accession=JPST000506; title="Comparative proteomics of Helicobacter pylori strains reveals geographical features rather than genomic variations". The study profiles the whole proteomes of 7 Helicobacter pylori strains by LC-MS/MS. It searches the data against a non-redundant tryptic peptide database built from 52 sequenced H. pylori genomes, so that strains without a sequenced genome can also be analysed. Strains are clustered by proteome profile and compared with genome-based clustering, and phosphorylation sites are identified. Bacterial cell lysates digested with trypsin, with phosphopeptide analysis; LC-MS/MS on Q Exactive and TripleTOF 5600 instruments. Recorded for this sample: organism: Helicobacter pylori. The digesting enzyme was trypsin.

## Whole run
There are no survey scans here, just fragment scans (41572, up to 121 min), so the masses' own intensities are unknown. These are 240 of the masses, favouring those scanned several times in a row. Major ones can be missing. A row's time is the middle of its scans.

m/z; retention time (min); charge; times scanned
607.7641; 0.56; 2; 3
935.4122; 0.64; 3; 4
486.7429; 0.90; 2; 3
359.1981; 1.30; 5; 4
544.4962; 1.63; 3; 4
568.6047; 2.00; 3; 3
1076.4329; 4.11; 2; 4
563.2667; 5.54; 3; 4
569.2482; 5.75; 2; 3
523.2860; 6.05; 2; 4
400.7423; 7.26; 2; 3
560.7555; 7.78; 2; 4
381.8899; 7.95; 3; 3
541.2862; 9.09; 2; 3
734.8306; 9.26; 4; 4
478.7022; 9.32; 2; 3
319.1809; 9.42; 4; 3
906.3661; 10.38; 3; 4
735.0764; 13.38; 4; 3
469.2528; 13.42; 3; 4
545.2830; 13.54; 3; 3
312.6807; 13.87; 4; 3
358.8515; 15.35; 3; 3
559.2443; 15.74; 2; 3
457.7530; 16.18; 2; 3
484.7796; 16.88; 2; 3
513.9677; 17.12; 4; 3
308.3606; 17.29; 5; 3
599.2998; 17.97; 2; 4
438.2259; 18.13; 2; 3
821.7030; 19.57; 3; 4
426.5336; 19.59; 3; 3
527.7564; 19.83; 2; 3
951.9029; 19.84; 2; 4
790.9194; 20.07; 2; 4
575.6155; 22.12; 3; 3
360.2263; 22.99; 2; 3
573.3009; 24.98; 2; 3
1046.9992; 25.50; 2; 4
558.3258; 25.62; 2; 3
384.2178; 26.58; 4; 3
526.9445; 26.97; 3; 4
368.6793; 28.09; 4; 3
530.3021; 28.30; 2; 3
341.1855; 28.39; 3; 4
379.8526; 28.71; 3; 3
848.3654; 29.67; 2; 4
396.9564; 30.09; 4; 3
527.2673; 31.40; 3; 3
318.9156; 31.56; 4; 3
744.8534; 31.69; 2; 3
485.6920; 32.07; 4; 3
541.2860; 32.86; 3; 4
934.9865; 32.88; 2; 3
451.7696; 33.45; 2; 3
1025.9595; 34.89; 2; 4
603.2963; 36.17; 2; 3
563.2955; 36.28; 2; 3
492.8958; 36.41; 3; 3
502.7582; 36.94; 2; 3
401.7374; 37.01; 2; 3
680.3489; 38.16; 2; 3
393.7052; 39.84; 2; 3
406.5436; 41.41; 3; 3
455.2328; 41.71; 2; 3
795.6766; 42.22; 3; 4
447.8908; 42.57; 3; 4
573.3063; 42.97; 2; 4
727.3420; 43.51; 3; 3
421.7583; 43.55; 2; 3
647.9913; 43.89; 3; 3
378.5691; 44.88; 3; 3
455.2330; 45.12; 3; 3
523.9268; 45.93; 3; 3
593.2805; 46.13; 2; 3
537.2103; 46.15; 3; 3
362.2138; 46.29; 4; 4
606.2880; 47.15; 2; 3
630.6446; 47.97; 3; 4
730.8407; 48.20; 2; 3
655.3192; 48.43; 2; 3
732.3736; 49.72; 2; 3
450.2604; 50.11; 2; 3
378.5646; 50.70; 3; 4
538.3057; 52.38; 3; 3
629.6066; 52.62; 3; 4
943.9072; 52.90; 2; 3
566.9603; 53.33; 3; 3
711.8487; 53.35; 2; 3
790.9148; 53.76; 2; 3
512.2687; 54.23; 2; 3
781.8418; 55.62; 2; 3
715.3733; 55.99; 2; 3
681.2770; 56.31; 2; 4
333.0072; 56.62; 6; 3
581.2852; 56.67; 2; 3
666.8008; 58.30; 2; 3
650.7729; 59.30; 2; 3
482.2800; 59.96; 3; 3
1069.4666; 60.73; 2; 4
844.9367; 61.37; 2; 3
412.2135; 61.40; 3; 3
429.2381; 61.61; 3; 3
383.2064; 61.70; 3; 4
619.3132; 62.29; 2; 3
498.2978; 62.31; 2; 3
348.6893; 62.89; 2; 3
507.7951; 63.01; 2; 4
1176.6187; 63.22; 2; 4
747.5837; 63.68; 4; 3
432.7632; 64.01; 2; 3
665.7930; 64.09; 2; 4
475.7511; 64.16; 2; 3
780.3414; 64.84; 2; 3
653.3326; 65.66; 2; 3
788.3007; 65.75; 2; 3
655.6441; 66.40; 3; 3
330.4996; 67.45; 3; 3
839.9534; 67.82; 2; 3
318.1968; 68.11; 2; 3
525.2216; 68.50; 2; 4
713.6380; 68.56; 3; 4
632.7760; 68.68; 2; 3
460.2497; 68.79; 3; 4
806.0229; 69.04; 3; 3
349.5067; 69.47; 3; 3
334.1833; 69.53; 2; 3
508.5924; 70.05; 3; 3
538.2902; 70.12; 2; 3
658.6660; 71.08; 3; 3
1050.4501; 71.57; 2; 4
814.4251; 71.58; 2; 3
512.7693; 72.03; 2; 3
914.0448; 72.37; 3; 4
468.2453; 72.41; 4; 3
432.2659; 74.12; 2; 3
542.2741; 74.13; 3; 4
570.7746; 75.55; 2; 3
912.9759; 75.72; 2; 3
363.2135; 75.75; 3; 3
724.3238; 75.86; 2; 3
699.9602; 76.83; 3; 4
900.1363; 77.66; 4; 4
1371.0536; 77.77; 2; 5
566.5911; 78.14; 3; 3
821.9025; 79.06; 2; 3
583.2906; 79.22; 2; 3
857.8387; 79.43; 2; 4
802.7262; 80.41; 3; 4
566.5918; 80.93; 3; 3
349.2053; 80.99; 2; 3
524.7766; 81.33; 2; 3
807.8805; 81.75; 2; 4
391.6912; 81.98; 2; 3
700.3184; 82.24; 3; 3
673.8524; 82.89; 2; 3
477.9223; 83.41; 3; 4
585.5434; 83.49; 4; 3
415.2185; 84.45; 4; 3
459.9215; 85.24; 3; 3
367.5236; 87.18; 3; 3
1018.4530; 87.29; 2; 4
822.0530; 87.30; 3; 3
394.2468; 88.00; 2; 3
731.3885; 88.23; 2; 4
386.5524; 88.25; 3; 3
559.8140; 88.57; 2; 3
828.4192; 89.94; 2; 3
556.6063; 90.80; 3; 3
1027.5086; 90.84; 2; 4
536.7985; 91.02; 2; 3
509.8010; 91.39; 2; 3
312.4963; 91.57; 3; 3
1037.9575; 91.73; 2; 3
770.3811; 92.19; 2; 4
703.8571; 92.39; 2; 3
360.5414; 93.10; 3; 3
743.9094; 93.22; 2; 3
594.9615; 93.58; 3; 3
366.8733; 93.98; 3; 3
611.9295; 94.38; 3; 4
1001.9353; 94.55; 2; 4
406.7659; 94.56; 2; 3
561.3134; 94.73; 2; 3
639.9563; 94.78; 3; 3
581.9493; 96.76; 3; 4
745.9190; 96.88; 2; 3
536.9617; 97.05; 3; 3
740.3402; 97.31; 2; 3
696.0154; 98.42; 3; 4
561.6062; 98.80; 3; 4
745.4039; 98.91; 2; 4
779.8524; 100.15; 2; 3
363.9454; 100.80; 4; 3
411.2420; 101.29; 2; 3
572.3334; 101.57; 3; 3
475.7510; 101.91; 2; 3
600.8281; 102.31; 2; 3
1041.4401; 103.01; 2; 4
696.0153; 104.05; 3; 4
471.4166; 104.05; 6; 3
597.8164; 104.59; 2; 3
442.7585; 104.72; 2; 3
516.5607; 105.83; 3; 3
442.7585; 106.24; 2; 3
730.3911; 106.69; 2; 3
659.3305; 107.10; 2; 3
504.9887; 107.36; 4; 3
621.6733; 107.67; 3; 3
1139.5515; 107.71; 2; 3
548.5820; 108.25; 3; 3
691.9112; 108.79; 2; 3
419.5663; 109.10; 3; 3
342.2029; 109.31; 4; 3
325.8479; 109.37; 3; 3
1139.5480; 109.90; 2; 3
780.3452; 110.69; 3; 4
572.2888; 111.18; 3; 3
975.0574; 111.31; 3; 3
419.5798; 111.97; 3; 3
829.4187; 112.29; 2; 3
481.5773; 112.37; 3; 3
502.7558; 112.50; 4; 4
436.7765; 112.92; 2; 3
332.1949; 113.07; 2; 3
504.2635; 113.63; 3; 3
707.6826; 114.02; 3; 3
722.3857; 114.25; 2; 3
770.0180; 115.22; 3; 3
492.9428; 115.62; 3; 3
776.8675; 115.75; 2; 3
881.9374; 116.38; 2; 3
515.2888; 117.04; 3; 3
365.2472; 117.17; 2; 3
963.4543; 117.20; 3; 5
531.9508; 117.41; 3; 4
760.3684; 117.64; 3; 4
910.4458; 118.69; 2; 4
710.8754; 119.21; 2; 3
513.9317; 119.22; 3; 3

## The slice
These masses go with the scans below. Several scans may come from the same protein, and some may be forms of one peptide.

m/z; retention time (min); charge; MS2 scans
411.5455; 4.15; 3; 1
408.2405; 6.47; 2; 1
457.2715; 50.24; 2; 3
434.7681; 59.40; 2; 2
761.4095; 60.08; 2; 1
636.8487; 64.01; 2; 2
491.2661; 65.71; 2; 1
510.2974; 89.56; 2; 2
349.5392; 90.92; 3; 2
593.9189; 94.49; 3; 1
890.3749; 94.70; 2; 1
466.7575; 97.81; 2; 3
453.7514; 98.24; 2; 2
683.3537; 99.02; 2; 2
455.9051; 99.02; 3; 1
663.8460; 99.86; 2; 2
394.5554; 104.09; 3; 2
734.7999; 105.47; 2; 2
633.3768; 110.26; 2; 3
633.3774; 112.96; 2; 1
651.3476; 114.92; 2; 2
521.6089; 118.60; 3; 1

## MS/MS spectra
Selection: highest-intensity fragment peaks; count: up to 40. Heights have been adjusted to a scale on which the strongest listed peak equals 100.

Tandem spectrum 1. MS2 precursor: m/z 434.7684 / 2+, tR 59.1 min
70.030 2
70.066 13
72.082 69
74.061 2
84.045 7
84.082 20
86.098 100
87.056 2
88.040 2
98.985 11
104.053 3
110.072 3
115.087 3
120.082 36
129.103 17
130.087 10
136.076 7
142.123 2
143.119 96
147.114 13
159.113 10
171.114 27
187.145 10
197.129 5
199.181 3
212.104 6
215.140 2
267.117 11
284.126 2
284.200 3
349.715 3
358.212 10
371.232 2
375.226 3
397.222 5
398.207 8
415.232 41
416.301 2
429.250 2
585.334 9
Peaks accounted for: immonium P (70.066), immonium V (72.082), immonium K-NH3 (84.082), immonium L/I (86.098), immonium N (87.056), y1-H2O+ (129.103), y1-NH3+ (130.087), a2+ (143.119), y1+ (147.114), b2+ (171.114), internal PN (212.104), b3+ (284.200), y7++ (349.715), y4-H2O+ (397.222), y4-NH3+ (398.207), y4+ (415.232), y6+ (585.334)
Candidate: AVLGLPNGK, high

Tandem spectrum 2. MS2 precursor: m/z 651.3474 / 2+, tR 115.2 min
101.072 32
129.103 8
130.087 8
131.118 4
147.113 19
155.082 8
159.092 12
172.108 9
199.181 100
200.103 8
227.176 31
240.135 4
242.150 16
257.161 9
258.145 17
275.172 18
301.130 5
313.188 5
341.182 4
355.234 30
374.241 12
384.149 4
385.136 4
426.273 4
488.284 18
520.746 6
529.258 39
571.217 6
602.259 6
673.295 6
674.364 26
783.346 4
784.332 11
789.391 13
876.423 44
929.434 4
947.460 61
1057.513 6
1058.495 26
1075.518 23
Peaks accounted for: immonium Q (101.072), y1-H2O+ (129.103), y1-NH3+ (130.087), y1+ (147.113), immonium W (159.092), internal QA-CO (172.108), a2+ (199.181), internal QA (200.103), b2+ (227.176), internal LQ (242.150), y2-H2O+ (257.161), y2-NH3+ (258.145), y2+ (275.172), internal WN (301.130), internal LQA (313.188), b3+ (355.234), y3+ (374.241), b4+ (426.273), y4+ (488.284), y9-H2O++ (529.258), y5+ (674.364), y6+ (789.391), y7+ (876.423), y8+ (947.460), y9-H2O+ (1057.513), y9-NH3+ (1058.495), y9+ (1075.518)
Candidate: LLQASDWNVQK, very high

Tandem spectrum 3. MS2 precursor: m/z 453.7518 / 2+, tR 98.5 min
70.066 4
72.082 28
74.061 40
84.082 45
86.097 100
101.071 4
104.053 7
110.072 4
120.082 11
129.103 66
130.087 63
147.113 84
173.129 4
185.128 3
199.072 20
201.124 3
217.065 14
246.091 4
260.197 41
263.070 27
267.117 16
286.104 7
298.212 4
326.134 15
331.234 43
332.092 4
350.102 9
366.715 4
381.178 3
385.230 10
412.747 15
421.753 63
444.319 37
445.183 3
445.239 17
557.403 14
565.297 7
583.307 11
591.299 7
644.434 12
Peaks accounted for: immonium K-NH3 (84.082), immonium L/I (86.097), immonium M (104.053), y1-H2O+ (129.103), y1-NH3+ (130.087), y1+ (147.113), internal SL-CO (173.129), internal LA (185.128), b2-CH4SO+ (199.072), internal SL (201.124), y2+ (260.197), b2+ (263.070), b3-CH4SO+ (286.104), internal LLA (298.212), y3+ (331.234), b3-H2O+ (332.092), b3+ (350.102), p-CH4SO++ (421.753), y4+ (444.319), p-NH3++ (445.239), y5+ (557.403), b6-CH4SO+ (583.307), y6+ (644.434)
Candidate: M[+15.9949]DSLLALK, very high

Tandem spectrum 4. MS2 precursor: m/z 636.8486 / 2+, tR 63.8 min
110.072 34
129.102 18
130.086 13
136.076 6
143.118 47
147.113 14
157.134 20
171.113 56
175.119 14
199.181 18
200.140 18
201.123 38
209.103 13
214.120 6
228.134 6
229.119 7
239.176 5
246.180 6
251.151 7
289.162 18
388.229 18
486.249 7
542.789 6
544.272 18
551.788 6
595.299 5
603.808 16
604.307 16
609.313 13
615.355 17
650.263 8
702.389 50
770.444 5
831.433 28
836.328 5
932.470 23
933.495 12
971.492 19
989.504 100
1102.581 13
Peaks accounted for: a2+ (143.118), b2+ (171.113), y1+ (175.119), internal NL-CO (200.140), internal VN (214.120), internal NL (228.134), y2+ (289.162), y3+ (388.229), y9-H2O++ (486.249), y10-H2O++ (542.789), y10++ (551.788), y5+ (615.355), y6+ (702.389), y7+ (831.433), y8+ (932.470), y9-H2O+ (971.492), y9+ (989.504), y10+ (1102.581)
Candidate: VAIGTESNLVNR, very high

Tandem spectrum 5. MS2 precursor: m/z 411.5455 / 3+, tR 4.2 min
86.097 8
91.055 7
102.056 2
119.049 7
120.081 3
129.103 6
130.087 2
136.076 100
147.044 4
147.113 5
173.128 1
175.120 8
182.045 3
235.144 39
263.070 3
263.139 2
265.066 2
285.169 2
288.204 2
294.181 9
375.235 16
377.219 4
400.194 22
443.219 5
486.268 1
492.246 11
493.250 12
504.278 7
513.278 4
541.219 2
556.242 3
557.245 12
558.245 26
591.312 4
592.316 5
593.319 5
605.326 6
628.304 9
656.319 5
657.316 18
Peaks accounted for: immonium L/I (86.097), immonium E (102.056), y1+ (175.120), b2+ (285.169), y2+ (288.204), y3+ (375.235), b3+ (400.194), y4-H2O+ (486.268), y4+ (504.278), b4+ (513.278), y5+ (605.326), b5+ (628.304)
Candidate: RQDLDTESLR, very high

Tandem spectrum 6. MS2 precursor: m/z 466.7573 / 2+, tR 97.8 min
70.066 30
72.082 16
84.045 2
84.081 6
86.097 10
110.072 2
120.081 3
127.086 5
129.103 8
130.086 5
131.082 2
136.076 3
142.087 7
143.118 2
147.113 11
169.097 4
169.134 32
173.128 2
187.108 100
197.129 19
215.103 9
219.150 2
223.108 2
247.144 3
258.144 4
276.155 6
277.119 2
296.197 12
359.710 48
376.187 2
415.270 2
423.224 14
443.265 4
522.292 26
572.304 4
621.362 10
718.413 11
Peaks accounted for: immonium P (70.066), immonium V (72.082), immonium E-H2O (84.045), immonium K-NH3 (84.081), immonium F (120.081), y1-H2O+ (129.103), y1-NH3+ (130.086), y1+ (147.113), internal VP-CO (169.134), a2+ (187.108), internal VP (197.129), b2+ (215.103), internal VF-CO (219.150), internal VF (247.144), y2-H2O+ (258.144), y2+ (276.155), internal FE (277.119), internal VPV (296.197), y6++ (359.710), internal VFE (376.187), y3+ (423.224), internal PVVF (443.265), y4+ (522.292), y5+ (621.362), y6+ (718.413)
Candidate: DVPVVFEK, very high

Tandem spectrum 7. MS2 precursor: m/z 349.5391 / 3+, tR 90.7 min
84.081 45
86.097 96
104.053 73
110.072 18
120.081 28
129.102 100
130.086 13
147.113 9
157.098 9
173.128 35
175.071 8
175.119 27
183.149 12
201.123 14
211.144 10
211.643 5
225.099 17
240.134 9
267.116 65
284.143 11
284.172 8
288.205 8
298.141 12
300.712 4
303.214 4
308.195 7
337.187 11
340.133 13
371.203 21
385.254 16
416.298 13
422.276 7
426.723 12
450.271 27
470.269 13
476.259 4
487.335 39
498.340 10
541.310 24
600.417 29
Peaks accounted for: immonium K-NH3 (84.081), immonium L/I (86.097), immonium M (104.053), y1+ (175.119), y5++ (300.712), y2+ (303.214), y3+ (416.298), y4+ (487.335), y5+ (600.417)
Candidate: MDSLLALKR, very high

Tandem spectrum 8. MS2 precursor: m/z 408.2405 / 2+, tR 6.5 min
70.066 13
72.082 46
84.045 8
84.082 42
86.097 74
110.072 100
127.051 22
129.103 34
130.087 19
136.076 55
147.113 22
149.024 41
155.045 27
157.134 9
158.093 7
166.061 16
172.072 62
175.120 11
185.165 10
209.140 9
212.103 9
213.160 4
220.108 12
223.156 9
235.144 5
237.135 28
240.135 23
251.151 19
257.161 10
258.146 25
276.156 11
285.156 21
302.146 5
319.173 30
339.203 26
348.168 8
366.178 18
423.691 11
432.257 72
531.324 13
Peaks accounted for: immonium V (72.082), immonium L/I (86.097), b2-NH3+ (155.045), y1-NH3+ (158.093), b2+ (172.072), y1+ (175.120), internal IGS-H2O (240.135), a3+ (257.161), internal IGS (258.146), b3+ (285.156), y3-NH3+ (302.146), y3+ (319.173), y4+ (432.257), y5+ (531.324)
Candidate: GNLVIGSR, very high

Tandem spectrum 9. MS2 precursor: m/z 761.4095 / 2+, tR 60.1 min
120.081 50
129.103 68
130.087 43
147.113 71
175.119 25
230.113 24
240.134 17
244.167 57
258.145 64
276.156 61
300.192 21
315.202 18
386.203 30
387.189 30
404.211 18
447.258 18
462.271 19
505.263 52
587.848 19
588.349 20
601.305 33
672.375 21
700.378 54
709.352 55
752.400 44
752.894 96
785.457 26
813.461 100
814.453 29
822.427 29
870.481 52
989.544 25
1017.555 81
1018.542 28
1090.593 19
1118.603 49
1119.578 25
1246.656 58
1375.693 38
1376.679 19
Peaks accounted for: immonium F (120.081), y1-H2O+ (129.103), y1-NH3+ (130.087), y1+ (147.113), internal TQ (230.113), y2-H2O+ (258.145), y2+ (276.156), y3-H2O+ (386.203), y3-NH3+ (387.189), y3+ (404.211), y4+ (505.263), b5+ (601.305), b6+ (700.378), y6+ (709.352), p-H2O++ (752.400), p-NH3++ (752.894), b7+ (813.461), y7+ (822.427), b8+ (870.481), b9+ (1017.555), b10+ (1118.603), b11+ (1246.656), b12+ (1375.693)
Candidate: RTTQNVLGFTQEK, high

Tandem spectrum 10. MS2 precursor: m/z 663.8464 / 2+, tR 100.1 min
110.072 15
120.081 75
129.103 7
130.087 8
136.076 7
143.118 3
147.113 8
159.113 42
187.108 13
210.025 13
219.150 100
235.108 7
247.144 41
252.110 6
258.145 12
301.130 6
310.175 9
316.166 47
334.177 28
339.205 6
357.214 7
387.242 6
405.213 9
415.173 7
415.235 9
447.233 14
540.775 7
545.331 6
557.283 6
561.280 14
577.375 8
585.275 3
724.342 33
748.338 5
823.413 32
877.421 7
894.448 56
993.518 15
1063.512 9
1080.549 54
Peaks accounted for: immonium H (110.072), immonium F (120.081), y1-H2O+ (129.103), y1-NH3+ (130.087), immonium Y (136.076), y1+ (147.113), internal SV-CO (159.113), internal SV (187.108), a2+ (219.150), internal FS (235.108), b2+ (247.144), internal NH (252.110), internal SVA (258.145), internal HY (301.130), y2+ (310.175), b3-H2O+ (316.166), b3+ (334.177), internal SVAV (357.214), internal FSVA (405.213), internal YNH (415.173), b4-H2O+ (415.235), y3+ (447.233), y9++ (540.775), y4+ (561.280), y5+ (724.342), y6+ (823.413), y7-NH3+ (877.421), y7+ (894.448), y8+ (993.518), y9-NH3+ (1063.512), y9+ (1080.549)
Candidate: VFSVAVYNHYK, very high

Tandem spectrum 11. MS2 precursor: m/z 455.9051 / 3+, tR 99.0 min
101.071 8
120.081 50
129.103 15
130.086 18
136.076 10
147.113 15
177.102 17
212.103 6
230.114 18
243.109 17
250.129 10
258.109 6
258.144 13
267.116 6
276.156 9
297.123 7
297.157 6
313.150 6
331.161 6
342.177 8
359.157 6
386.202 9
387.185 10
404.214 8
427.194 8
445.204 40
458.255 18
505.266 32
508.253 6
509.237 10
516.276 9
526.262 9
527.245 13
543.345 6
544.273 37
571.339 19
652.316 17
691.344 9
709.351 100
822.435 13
Against scan 9, this peptide measures about 156.11 Da lighter. Recurring here: scan 9's y1+, y2+, y3+, y4+, y6+ and y7+. Shifted by that mass: scan 9's b5+ to 445.204 (b4+ here), b6+ to 544.273 (b5+ here).
Peaks accounted for: immonium Q (101.071), immonium F (120.081), y1-H2O+ (129.103), y1-NH3+ (130.086), y1+ (147.113), internal TQ-H2O (212.103), internal TQ (230.114), internal QN (243.109), internal QE (258.109), y2-H2O+ (258.144), y2+ (276.156), b3-H2O+ (313.150), b3+ (331.161), internal QNV (342.177), internal TQE (359.157), y3-H2O+ (386.202), y3-NH3+ (387.185), y3+ (404.214), b4-H2O+ (427.194), b4+ (445.204), y4+ (505.266), a5+ (516.276), b5-H2O+ (526.262), b5-NH3+ (527.245), b5+ (544.273), y6-H2O+ (691.344), y6+ (709.351), y7+ (822.435)
Candidate: TTQNVLGFTQEK, high

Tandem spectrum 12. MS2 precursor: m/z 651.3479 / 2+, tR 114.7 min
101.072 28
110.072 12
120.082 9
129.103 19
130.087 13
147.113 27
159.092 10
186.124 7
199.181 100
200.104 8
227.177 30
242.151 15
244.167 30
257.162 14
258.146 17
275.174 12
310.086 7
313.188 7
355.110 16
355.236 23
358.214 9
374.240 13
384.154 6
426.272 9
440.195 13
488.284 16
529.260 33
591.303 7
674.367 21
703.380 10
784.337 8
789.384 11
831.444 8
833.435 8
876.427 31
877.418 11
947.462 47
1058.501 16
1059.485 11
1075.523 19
Same precursor as scan 2. Recurring here: scan 2's y2+, y3+, y4+, y5+, y6+, y7+, y8+ and y9+.
Peaks accounted for: immonium Q (101.072), y1-H2O+ (129.103), y1-NH3+ (130.087), y1+ (147.113), immonium W (159.092), a2+ (199.181), internal QA (200.104), b2+ (227.177), internal LQ (242.151), y2-H2O+ (257.162), y2-NH3+ (258.146), y2+ (275.174), internal LQA (313.188), b3+ (355.236), y3+ (374.240), b4+ (426.272), y4+ (488.284), y9-H2O++ (529.260), y5+ (674.367), y6+ (789.384), y7+ (876.427), y8+ (947.462), y9-NH3+ (1058.501), y9+ (1075.523)
Candidate: LLQASDWNVQK, very high

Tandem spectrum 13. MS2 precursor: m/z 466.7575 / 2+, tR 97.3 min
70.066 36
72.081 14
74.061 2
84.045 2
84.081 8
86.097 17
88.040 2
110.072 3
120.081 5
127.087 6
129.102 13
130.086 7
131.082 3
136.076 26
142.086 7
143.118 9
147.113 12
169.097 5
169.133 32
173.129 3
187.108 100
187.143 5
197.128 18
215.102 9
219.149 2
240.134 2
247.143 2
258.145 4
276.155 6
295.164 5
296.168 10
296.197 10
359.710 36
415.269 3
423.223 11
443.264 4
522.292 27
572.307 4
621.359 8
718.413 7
Same precursor as scan 6. Recurring here: scan 6's b2+, y1+, y2+, y3+, y4+, y5+, y6+ and y6++.
Peaks accounted for: immonium P (70.066), immonium V (72.081), immonium E-H2O (84.045), immonium K-NH3 (84.081), a1+ (88.040), immonium F (120.081), y1-H2O+ (129.102), y1-NH3+ (130.086), y1+ (147.113), internal VP-CO (169.133), a2+ (187.108), internal VP (197.128), b2+ (215.102), internal VF-CO (219.149), internal VF (247.143), y2-H2O+ (258.145), y2+ (276.155), internal VPV (296.197), y6++ (359.710), y3+ (423.223), internal PVVF (443.264), y4+ (522.292), internal PVVFE (572.307), y5+ (621.359), y6+ (718.413)
Candidate: DVPVVFEK, very high

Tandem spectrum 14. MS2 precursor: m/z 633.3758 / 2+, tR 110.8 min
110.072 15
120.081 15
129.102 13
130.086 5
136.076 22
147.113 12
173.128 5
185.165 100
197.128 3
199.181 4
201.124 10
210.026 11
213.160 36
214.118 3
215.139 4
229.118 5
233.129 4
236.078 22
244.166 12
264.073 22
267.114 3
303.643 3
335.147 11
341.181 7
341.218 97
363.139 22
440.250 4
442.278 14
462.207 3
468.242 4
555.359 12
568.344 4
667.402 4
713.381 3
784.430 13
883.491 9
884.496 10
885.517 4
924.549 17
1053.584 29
Peaks accounted for: y1-H2O+ (129.102), y1-NH3+ (130.086), y1+ (147.113), internal SL-CO (173.128), a2+ (185.165), internal SL (201.124), b2+ (213.160), internal VN (214.118), internal VE (229.118), y2+ (244.166), y3+ (341.218), b5-H2O+ (468.242), y5+ (568.344), y9+ (924.549), y10+ (1053.584)
Candidate: IVEGSLVNIPPK, very high

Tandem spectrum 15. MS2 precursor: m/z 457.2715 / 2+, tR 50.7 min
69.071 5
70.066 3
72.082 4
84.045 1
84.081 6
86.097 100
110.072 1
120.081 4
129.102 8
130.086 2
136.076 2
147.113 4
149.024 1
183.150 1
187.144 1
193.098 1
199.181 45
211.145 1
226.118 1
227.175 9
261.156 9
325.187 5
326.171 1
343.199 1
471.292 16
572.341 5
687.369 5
Peaks accounted for: immonium P (70.066), immonium K-NH3 (84.081), immonium L/I (86.097), y1-H2O+ (129.102), y1-NH3+ (130.086), y1+ (147.113), internal PL-CO (183.150), a2+ (199.181), internal PL (211.145), b2+ (227.175), y2+ (261.156), internal PLN (325.187), y4+ (471.292), y5+ (572.341), y6+ (687.369)
Candidate: ILDTPLNK, very high

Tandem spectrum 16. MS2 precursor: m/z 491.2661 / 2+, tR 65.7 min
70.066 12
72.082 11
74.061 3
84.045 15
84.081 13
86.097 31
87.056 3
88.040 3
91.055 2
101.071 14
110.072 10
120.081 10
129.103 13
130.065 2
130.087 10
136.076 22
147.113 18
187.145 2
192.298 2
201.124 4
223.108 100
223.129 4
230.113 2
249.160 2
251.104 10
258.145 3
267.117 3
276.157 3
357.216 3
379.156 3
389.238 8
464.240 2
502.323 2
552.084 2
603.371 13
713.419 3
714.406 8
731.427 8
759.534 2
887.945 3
Peaks accounted for: a1+ (74.061), immonium E-H2O (84.045), immonium K-NH3 (84.081), immonium L/I (86.097), immonium N (87.056), y1-H2O+ (129.103), y1-NH3+ (130.087), immonium Y (136.076), y1+ (147.113), b3+ (379.156), y3+ (389.238), y4+ (502.323), y5+ (603.371)
Candidate: TYNTIELK, moderate

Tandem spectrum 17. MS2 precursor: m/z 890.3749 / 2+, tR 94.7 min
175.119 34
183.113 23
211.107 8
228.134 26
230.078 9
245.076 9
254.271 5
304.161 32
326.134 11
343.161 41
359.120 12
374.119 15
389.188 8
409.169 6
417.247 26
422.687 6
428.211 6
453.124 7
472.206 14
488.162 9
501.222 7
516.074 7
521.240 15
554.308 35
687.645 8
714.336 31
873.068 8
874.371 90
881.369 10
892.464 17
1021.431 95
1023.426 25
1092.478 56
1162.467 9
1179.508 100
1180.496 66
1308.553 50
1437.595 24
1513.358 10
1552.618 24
Peaks accounted for: y1+ (175.119), b2-NH3+ (211.107), b2+ (228.134), internal ND (230.078), internal DE (245.076), y2+ (304.161), b3-NH3+ (326.134), b3+ (343.161), internal NDE (359.120), internal DEE (374.119), y3+ (417.247), b4+ (472.206), internal NDEE (488.162), y4+ (554.308), y5+ (714.336), y6+ (874.371), p-H2O++ (881.369), y7+ (1021.431), y8+ (1092.478), y9-NH3+ (1162.467), y9+ (1179.508), y10+ (1308.553), y11+ (1437.595), y12+ (1552.618)
Candidate: LNDEESAFC[+57.0215]C[+57.0215]HLER, very high

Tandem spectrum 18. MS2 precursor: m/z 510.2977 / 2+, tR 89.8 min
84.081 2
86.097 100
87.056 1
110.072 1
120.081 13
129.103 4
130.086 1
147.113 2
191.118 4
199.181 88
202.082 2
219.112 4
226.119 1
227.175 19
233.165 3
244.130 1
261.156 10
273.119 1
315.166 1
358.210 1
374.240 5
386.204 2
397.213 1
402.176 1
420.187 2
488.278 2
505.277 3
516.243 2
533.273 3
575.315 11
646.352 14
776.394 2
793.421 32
Peaks accounted for: immonium K-NH3 (84.081), immonium L/I (86.097), immonium N (87.056), immonium F (120.081), y1-H2O+ (129.103), y1-NH3+ (130.086), y1+ (147.113), internal FA-CO (191.118), a2+ (199.181), internal SN (202.082), internal FA (219.112), b2+ (227.175), y2-NH3+ (244.130), y2+ (261.156), internal ASN (273.119), y6-NH3++ (315.166), b3+ (374.240), internal ASNL (386.204), y7++ (397.213), internal FASN (420.187), y4+ (488.278), y5+ (575.315), b6+ (646.352), y7-NH3+ (776.394), y7+ (793.421)
Candidate: IIFASNLNK, very high

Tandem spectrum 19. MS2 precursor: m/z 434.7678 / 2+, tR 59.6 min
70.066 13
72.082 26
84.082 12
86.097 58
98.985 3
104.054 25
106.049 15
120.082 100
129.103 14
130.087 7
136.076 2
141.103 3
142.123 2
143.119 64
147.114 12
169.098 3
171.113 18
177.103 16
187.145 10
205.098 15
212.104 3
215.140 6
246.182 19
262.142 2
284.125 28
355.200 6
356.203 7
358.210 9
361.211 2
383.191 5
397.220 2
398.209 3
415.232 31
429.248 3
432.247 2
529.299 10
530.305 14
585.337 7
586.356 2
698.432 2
Same precursor as scan 1. The peaks in common include scan 1's b2+, y1+, y4+ and y6+.
Peaks accounted for: immonium P (70.066), immonium V (72.082), immonium K-NH3 (84.082), immonium L/I (86.097), y1-H2O+ (129.103), y1-NH3+ (130.087), a2+ (143.119), y1+ (147.114), b2+ (171.113), internal PN (212.104), y4-H2O+ (397.220), y4-NH3+ (398.209), y4+ (415.232), y6+ (585.337)
Candidate: AVLGLPNGK, high

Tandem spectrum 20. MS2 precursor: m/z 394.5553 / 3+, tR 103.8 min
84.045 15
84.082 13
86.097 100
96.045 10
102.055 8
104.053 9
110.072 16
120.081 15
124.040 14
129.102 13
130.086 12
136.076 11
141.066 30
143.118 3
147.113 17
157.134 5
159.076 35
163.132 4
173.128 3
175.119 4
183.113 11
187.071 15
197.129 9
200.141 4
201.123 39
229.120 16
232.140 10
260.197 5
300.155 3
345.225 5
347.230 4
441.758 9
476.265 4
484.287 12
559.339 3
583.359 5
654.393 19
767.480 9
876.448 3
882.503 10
Peaks accounted for: immonium E-H2O (84.045), immonium K-NH3 (84.082), immonium L/I (86.097), immonium E (102.055), immonium H (110.072), y1-H2O+ (129.102), y1-NH3+ (130.086), y1+ (147.113), a2+ (159.076), internal SL-CO (173.128), internal SL-H2O (183.113), b2+ (187.071), internal SL (201.123), internal ID (229.120), y2+ (260.197), b3+ (300.155), y3+ (347.230), y8++ (441.758), y4+ (484.287), y5+ (583.359), y6+ (654.393), y7+ (767.480), y8+ (882.503)
Candidate: GEIDLAVHSLK, very high

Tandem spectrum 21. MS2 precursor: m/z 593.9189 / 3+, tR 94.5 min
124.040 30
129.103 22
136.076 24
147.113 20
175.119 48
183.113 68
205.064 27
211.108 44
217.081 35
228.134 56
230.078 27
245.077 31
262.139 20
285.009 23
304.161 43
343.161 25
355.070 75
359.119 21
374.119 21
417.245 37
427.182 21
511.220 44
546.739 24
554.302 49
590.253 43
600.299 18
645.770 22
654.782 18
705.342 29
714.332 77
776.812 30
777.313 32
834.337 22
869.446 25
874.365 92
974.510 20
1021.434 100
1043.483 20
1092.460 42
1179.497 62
Same neutral mass as scan 17, at another charge and at about the same time. The peaks in common include scan 17's y2+, y3+, y4+, y5+, y6+, y7+, y8+ and y9+.
Peaks accounted for: y1+ (175.119), b2-NH3+ (211.108), internal ES (217.081), b2+ (228.134), internal ND (230.078), internal DE (245.077), y2+ (304.161), b3+ (343.161), internal NDE (359.119), internal DEE (374.119), y3+ (417.245), y7++ (511.220), y8++ (546.739), y4+ (554.302), y9++ (590.253), y10-H2O++ (645.770), y10++ (654.782), y5+ (714.332), y12++ (776.812), y12++ isotope (777.313), y6+ (874.365), y7+ (1021.434), y8+ (1092.460), y9+ (1179.497)
Candidate: LNDEESAFC[+57.0215]C[+57.0215]HLER, very high

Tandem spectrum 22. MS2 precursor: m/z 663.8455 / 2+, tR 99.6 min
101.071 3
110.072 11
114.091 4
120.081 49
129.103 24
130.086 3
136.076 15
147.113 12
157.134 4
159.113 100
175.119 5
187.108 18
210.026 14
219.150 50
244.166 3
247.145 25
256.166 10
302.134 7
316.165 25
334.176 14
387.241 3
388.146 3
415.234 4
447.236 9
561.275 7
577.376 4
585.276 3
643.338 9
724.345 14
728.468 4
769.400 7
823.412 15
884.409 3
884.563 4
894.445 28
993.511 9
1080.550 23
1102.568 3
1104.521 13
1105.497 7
The same precursor as scan 10. Recurring here: scan 10's y1+, y3+, y4+, y5+, y6+, y7+, y8+ and y9+.
Peaks accounted for: immonium H (110.072), immonium F (120.081), y1-H2O+ (129.103), y1-NH3+ (130.086), immonium Y (136.076), y1+ (147.113), internal SV-CO (159.113), internal SV (187.108), a2+ (219.150), b2+ (247.145), b3-H2O+ (316.165), b3+ (334.176), b4-H2O+ (415.234), y3+ (447.236), y4+ (561.275), y5+ (724.345), y6+ (823.412), y7+ (894.445), y8+ (993.511), y9+ (1080.550)
Candidate: VFSVAVYNHYK, very high

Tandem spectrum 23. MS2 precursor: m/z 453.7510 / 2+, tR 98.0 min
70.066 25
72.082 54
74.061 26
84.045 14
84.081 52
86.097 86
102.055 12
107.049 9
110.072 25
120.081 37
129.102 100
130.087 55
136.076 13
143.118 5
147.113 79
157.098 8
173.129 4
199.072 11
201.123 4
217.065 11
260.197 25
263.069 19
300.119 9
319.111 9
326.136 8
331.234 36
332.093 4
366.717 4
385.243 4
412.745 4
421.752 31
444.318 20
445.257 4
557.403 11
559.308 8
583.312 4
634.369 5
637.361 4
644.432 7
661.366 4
The same precursor as scan 3. The peaks in common include that scan's b2+, y1+, y2+, y3+, y4+, y5+ and y6+.
Peaks accounted for: immonium K-NH3 (84.081), immonium L/I (86.097), y1-H2O+ (129.102), y1-NH3+ (130.087), y1+ (147.113), internal SL-CO (173.129), b2-CH4SO+ (199.072), internal SL (201.123), y2+ (260.197), b2+ (263.069), y3+ (331.234), b3-H2O+ (332.093), internal SLLA (385.243), p-CH4SO++ (421.752), y4+ (444.318), y5+ (557.403), b6-CH4SO+ (583.312), y6+ (644.432)
Candidate: M[+15.9949]DSLLALK, very high

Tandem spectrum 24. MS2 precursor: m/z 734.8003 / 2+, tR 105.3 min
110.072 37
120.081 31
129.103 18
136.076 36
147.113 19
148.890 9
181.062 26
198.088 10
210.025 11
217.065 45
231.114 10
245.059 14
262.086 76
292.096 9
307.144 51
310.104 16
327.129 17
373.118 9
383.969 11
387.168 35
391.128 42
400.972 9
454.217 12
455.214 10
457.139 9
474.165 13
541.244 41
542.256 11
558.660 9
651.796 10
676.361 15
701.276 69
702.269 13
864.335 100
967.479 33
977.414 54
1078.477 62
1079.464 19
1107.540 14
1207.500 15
Peaks accounted for: immonium F (120.081), y1-H2O+ (129.103), immonium Y (136.076), y1+ (147.113), b2-CH4SO+ (198.088), b2-NH3+ (245.059), b2+ (262.086), y2+ (307.144), b3-CH4SO+ (327.129), b3-H2O+ (373.118), b3+ (391.128), y3+ (454.217), b4-H2O+ (474.165), y4+ (541.244), y5+ (701.276), y6+ (864.335), y7+ (977.414), y8+ (1078.477), y9+ (1207.500)
Candidate: M[+15.9949]NETLYC[+57.0215]SFC[+57.0215]K, very high

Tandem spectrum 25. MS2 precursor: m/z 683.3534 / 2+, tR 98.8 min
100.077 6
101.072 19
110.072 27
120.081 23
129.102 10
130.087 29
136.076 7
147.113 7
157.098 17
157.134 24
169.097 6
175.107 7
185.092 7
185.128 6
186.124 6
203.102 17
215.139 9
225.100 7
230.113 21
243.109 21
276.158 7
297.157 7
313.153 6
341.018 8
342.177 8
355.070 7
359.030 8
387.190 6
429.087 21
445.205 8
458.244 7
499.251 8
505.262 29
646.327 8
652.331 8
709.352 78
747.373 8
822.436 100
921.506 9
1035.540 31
Same neutral mass as scan 11, in a different charge state and at about the same time. The peaks in common include scan 11's b4+, y1+, y2+, y4+, y6+ and y7+.
Peaks accounted for: immonium Q (101.072), immonium F (120.081), y1-H2O+ (129.102), y1-NH3+ (130.087), y1+ (147.113), a2+ (175.107), b2-H2O+ (185.092), b2+ (203.102), internal TQ (230.113), internal QN (243.109), y2+ (276.158), b3-H2O+ (313.153), internal QNV (342.177), y3-NH3+ (387.190), b4+ (445.205), y4+ (505.262), y5+ (652.331), y6+ (709.352), y7+ (822.436), y8+ (921.506), y9+ (1035.540)
Candidate: TTQNVLGFTQEK, very high

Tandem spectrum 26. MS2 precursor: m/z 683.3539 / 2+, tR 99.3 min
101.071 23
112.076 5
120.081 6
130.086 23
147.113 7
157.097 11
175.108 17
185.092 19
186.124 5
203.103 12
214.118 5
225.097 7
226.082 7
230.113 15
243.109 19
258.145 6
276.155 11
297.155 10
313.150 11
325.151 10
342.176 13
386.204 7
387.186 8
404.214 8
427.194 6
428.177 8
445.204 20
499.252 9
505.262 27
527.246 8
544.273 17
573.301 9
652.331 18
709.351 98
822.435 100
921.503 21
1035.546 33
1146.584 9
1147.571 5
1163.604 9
The same neutral mass as scan 11, at another charge and at about the same time. The peaks in common include scan 11's b4+, b5+, y1+, y2+, y3+, y4+, y6+ and y7+.
Peaks accounted for: immonium Q (101.071), immonium F (120.081), y1-NH3+ (130.086), y1+ (147.113), a2+ (175.108), b2-H2O+ (185.092), internal NV-CO (186.124), b2+ (203.103), internal NV (214.118), internal TQ (230.113), internal QN (243.109), y2-H2O+ (258.145), y2+ (276.155), b3-H2O+ (313.150), internal QNV (342.176), y3-H2O+ (386.204), y3-NH3+ (387.186), y3+ (404.214), b4-H2O+ (427.194), b4-NH3+ (428.177), b4+ (445.204), y4+ (505.262), b5-NH3+ (527.246), b5+ (544.273), y10-H2O++ (573.301), y5+ (652.331), y6+ (709.351), y7+ (822.435), y8+ (921.503), y9+ (1035.546), y10-NH3+ (1146.584), y10+ (1163.604)
Candidate: TTQNVLGFTQEK, very high

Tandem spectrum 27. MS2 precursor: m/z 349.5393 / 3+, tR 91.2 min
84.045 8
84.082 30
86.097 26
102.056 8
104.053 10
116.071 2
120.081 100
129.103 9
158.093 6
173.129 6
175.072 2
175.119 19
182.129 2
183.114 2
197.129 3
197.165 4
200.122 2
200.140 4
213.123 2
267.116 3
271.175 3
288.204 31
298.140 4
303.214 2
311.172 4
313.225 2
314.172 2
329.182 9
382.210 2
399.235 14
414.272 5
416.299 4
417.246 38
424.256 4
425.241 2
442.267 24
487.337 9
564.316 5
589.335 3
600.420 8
Same precursor as scan 7. Shared peaks include scan 7's y1+, y2+, y3+, y4+ and y5+.
Peaks accounted for: immonium K-NH3 (84.082), immonium L/I (86.097), immonium M (104.053), y1-NH3+ (158.093), y1+ (175.119), y3-NH3++ (200.140), y2+ (303.214), internal ALK (313.225), y3+ (416.299), y4+ (487.337), y5+ (600.420)
Candidate: MDSLLALKR, very high

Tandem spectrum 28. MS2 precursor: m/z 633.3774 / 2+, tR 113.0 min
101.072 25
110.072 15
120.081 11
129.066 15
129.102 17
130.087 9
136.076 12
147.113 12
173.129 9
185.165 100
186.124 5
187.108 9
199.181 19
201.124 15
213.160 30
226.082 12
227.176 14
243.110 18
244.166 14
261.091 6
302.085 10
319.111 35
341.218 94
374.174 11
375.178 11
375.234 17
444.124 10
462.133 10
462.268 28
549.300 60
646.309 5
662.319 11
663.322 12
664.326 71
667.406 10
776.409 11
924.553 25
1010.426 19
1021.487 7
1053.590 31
The same precursor as scan 14, but 2 min later. The peaks in common include that scan's b2+, y1+, y2+, y3+, y9+ and y10+.
Peaks accounted for: y1-H2O+ (129.102), y1-NH3+ (130.087), y1+ (147.113), a2+ (185.165), b2+ (213.160), y2+ (244.166), y3+ (341.218), y9+ (924.553), y10+ (1053.590)
Candidate: IVEGSLVNIPPK, very high

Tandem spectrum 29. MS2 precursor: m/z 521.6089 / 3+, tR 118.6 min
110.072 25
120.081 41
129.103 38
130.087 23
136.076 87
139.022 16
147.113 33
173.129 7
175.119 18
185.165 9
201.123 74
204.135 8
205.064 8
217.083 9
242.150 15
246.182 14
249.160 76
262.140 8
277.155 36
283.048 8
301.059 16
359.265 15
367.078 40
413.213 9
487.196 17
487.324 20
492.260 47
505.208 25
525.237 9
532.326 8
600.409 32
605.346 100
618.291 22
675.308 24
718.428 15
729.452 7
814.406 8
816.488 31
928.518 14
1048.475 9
Peaks accounted for: y1-H2O+ (129.103), y1-NH3+ (130.087), y1+ (147.113), y2+ (246.182), y3+ (359.265), b4-H2O+ (487.196), y4+ (487.324), b4+ (505.208), y5+ (600.409), b5+ (618.291), y6+ (729.452), y7+ (816.488)
Candidate: KEC[+57.0215]SIESEIQIVK, very high

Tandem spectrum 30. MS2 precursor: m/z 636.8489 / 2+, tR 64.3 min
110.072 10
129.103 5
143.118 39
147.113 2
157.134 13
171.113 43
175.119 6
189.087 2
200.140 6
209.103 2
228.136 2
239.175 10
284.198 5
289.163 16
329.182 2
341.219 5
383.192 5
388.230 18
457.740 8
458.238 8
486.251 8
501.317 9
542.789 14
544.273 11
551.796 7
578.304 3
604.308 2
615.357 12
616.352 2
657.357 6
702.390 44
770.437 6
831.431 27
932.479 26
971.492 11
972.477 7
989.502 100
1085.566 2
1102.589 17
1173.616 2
Same precursor as scan 4. Recurring here: scan 4's y3+, y5+, y6+, y7+, y8+, y9+, y10+ and y10++.
Peaks accounted for: a2+ (143.118), b2+ (171.113), y1+ (175.119), internal NL-CO (200.140), internal NL (228.136), b3+ (284.198), y2+ (289.163), b4+ (341.219), y3+ (388.230), y8-H2O++ (457.740), y8-H2O++ isotope (458.238), y9-H2O++ (486.251), y4+ (501.317), y10-H2O++ (542.789), y10++ (551.796), y5+ (615.357), y6+ (702.390), y7+ (831.431), y8+ (932.479), y9-H2O+ (971.492), y9-NH3+ (972.477), y9+ (989.502), y10-NH3+ (1085.566), y10+ (1102.589), y11+ (1173.616)
Candidate: VAIGTESNLVNR, very high

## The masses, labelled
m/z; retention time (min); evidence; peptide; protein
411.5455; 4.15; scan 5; RQDLDTESLR; hemC
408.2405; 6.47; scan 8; GNLVIGSR; hemC
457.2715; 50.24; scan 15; ILDTPLNK; hemC
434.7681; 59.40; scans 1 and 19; AVLGLPNGK; hemC
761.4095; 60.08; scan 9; RTTQNVLGFTQEK; clpX
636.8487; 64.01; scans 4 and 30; VAIGTESNLVNR; nadA
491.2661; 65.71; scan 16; TYNTIELK (uncertain); a variant or close relative of nadA, if the peptide is right
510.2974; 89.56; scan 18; IIFASNLNK; clpX
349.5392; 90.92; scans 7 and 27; MDSLLALKR; clpX
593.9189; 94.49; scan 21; LNDEESAFC[+57.0215]C[+57.0215]HLER; a variant or close relative of hemC
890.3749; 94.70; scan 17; LNDEESAFC[+57.0215]C[+57.0215]HLER; a variant or close relative of hemC
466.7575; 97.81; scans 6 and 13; DVPVVFEK; hemC
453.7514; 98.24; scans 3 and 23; M[+15.9949]DSLLALK; clpX
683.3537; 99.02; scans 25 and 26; TTQNVLGFTQEK; clpX
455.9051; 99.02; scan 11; TTQNVLGFTQEK; clpX
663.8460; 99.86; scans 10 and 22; VFSVAVYNHYK; clpX
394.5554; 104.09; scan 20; GEIDLAVHSLK; a variant or close relative of hemC
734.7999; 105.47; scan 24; M[+15.9949]NETLYC[+57.0215]SFC[+57.0215]K; clpX
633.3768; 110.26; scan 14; IVEGSLVNIPPK; clpX
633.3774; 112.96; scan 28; IVEGSLVNIPPK; clpX
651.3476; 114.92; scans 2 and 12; LLQASDWNVQK; clpX
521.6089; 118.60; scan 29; KEC[+57.0215]SIESEIQIVK; a variant or close relative of hemC

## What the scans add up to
- Scans 1, 5, 6, 8, 13, 15, 17, 19, 20, 21 and 29: 8 peptides of Porphobilinogen deaminase (hemC, P56140) or of its close relatives.
- Scans 2, 3, 7, 9, 10, 11, 12, 14, 18, 22, 23, 24, 25, 26, 27 and 28: 9 peptides of ATP-dependent Clp protease ATP-binding subunit ClpX (clpX, Q9ZJL8). These scans cover residues 1-11, 23-31, 57-65, 108-118, 201-211, 250-261 and 297-309 of its 452 residues.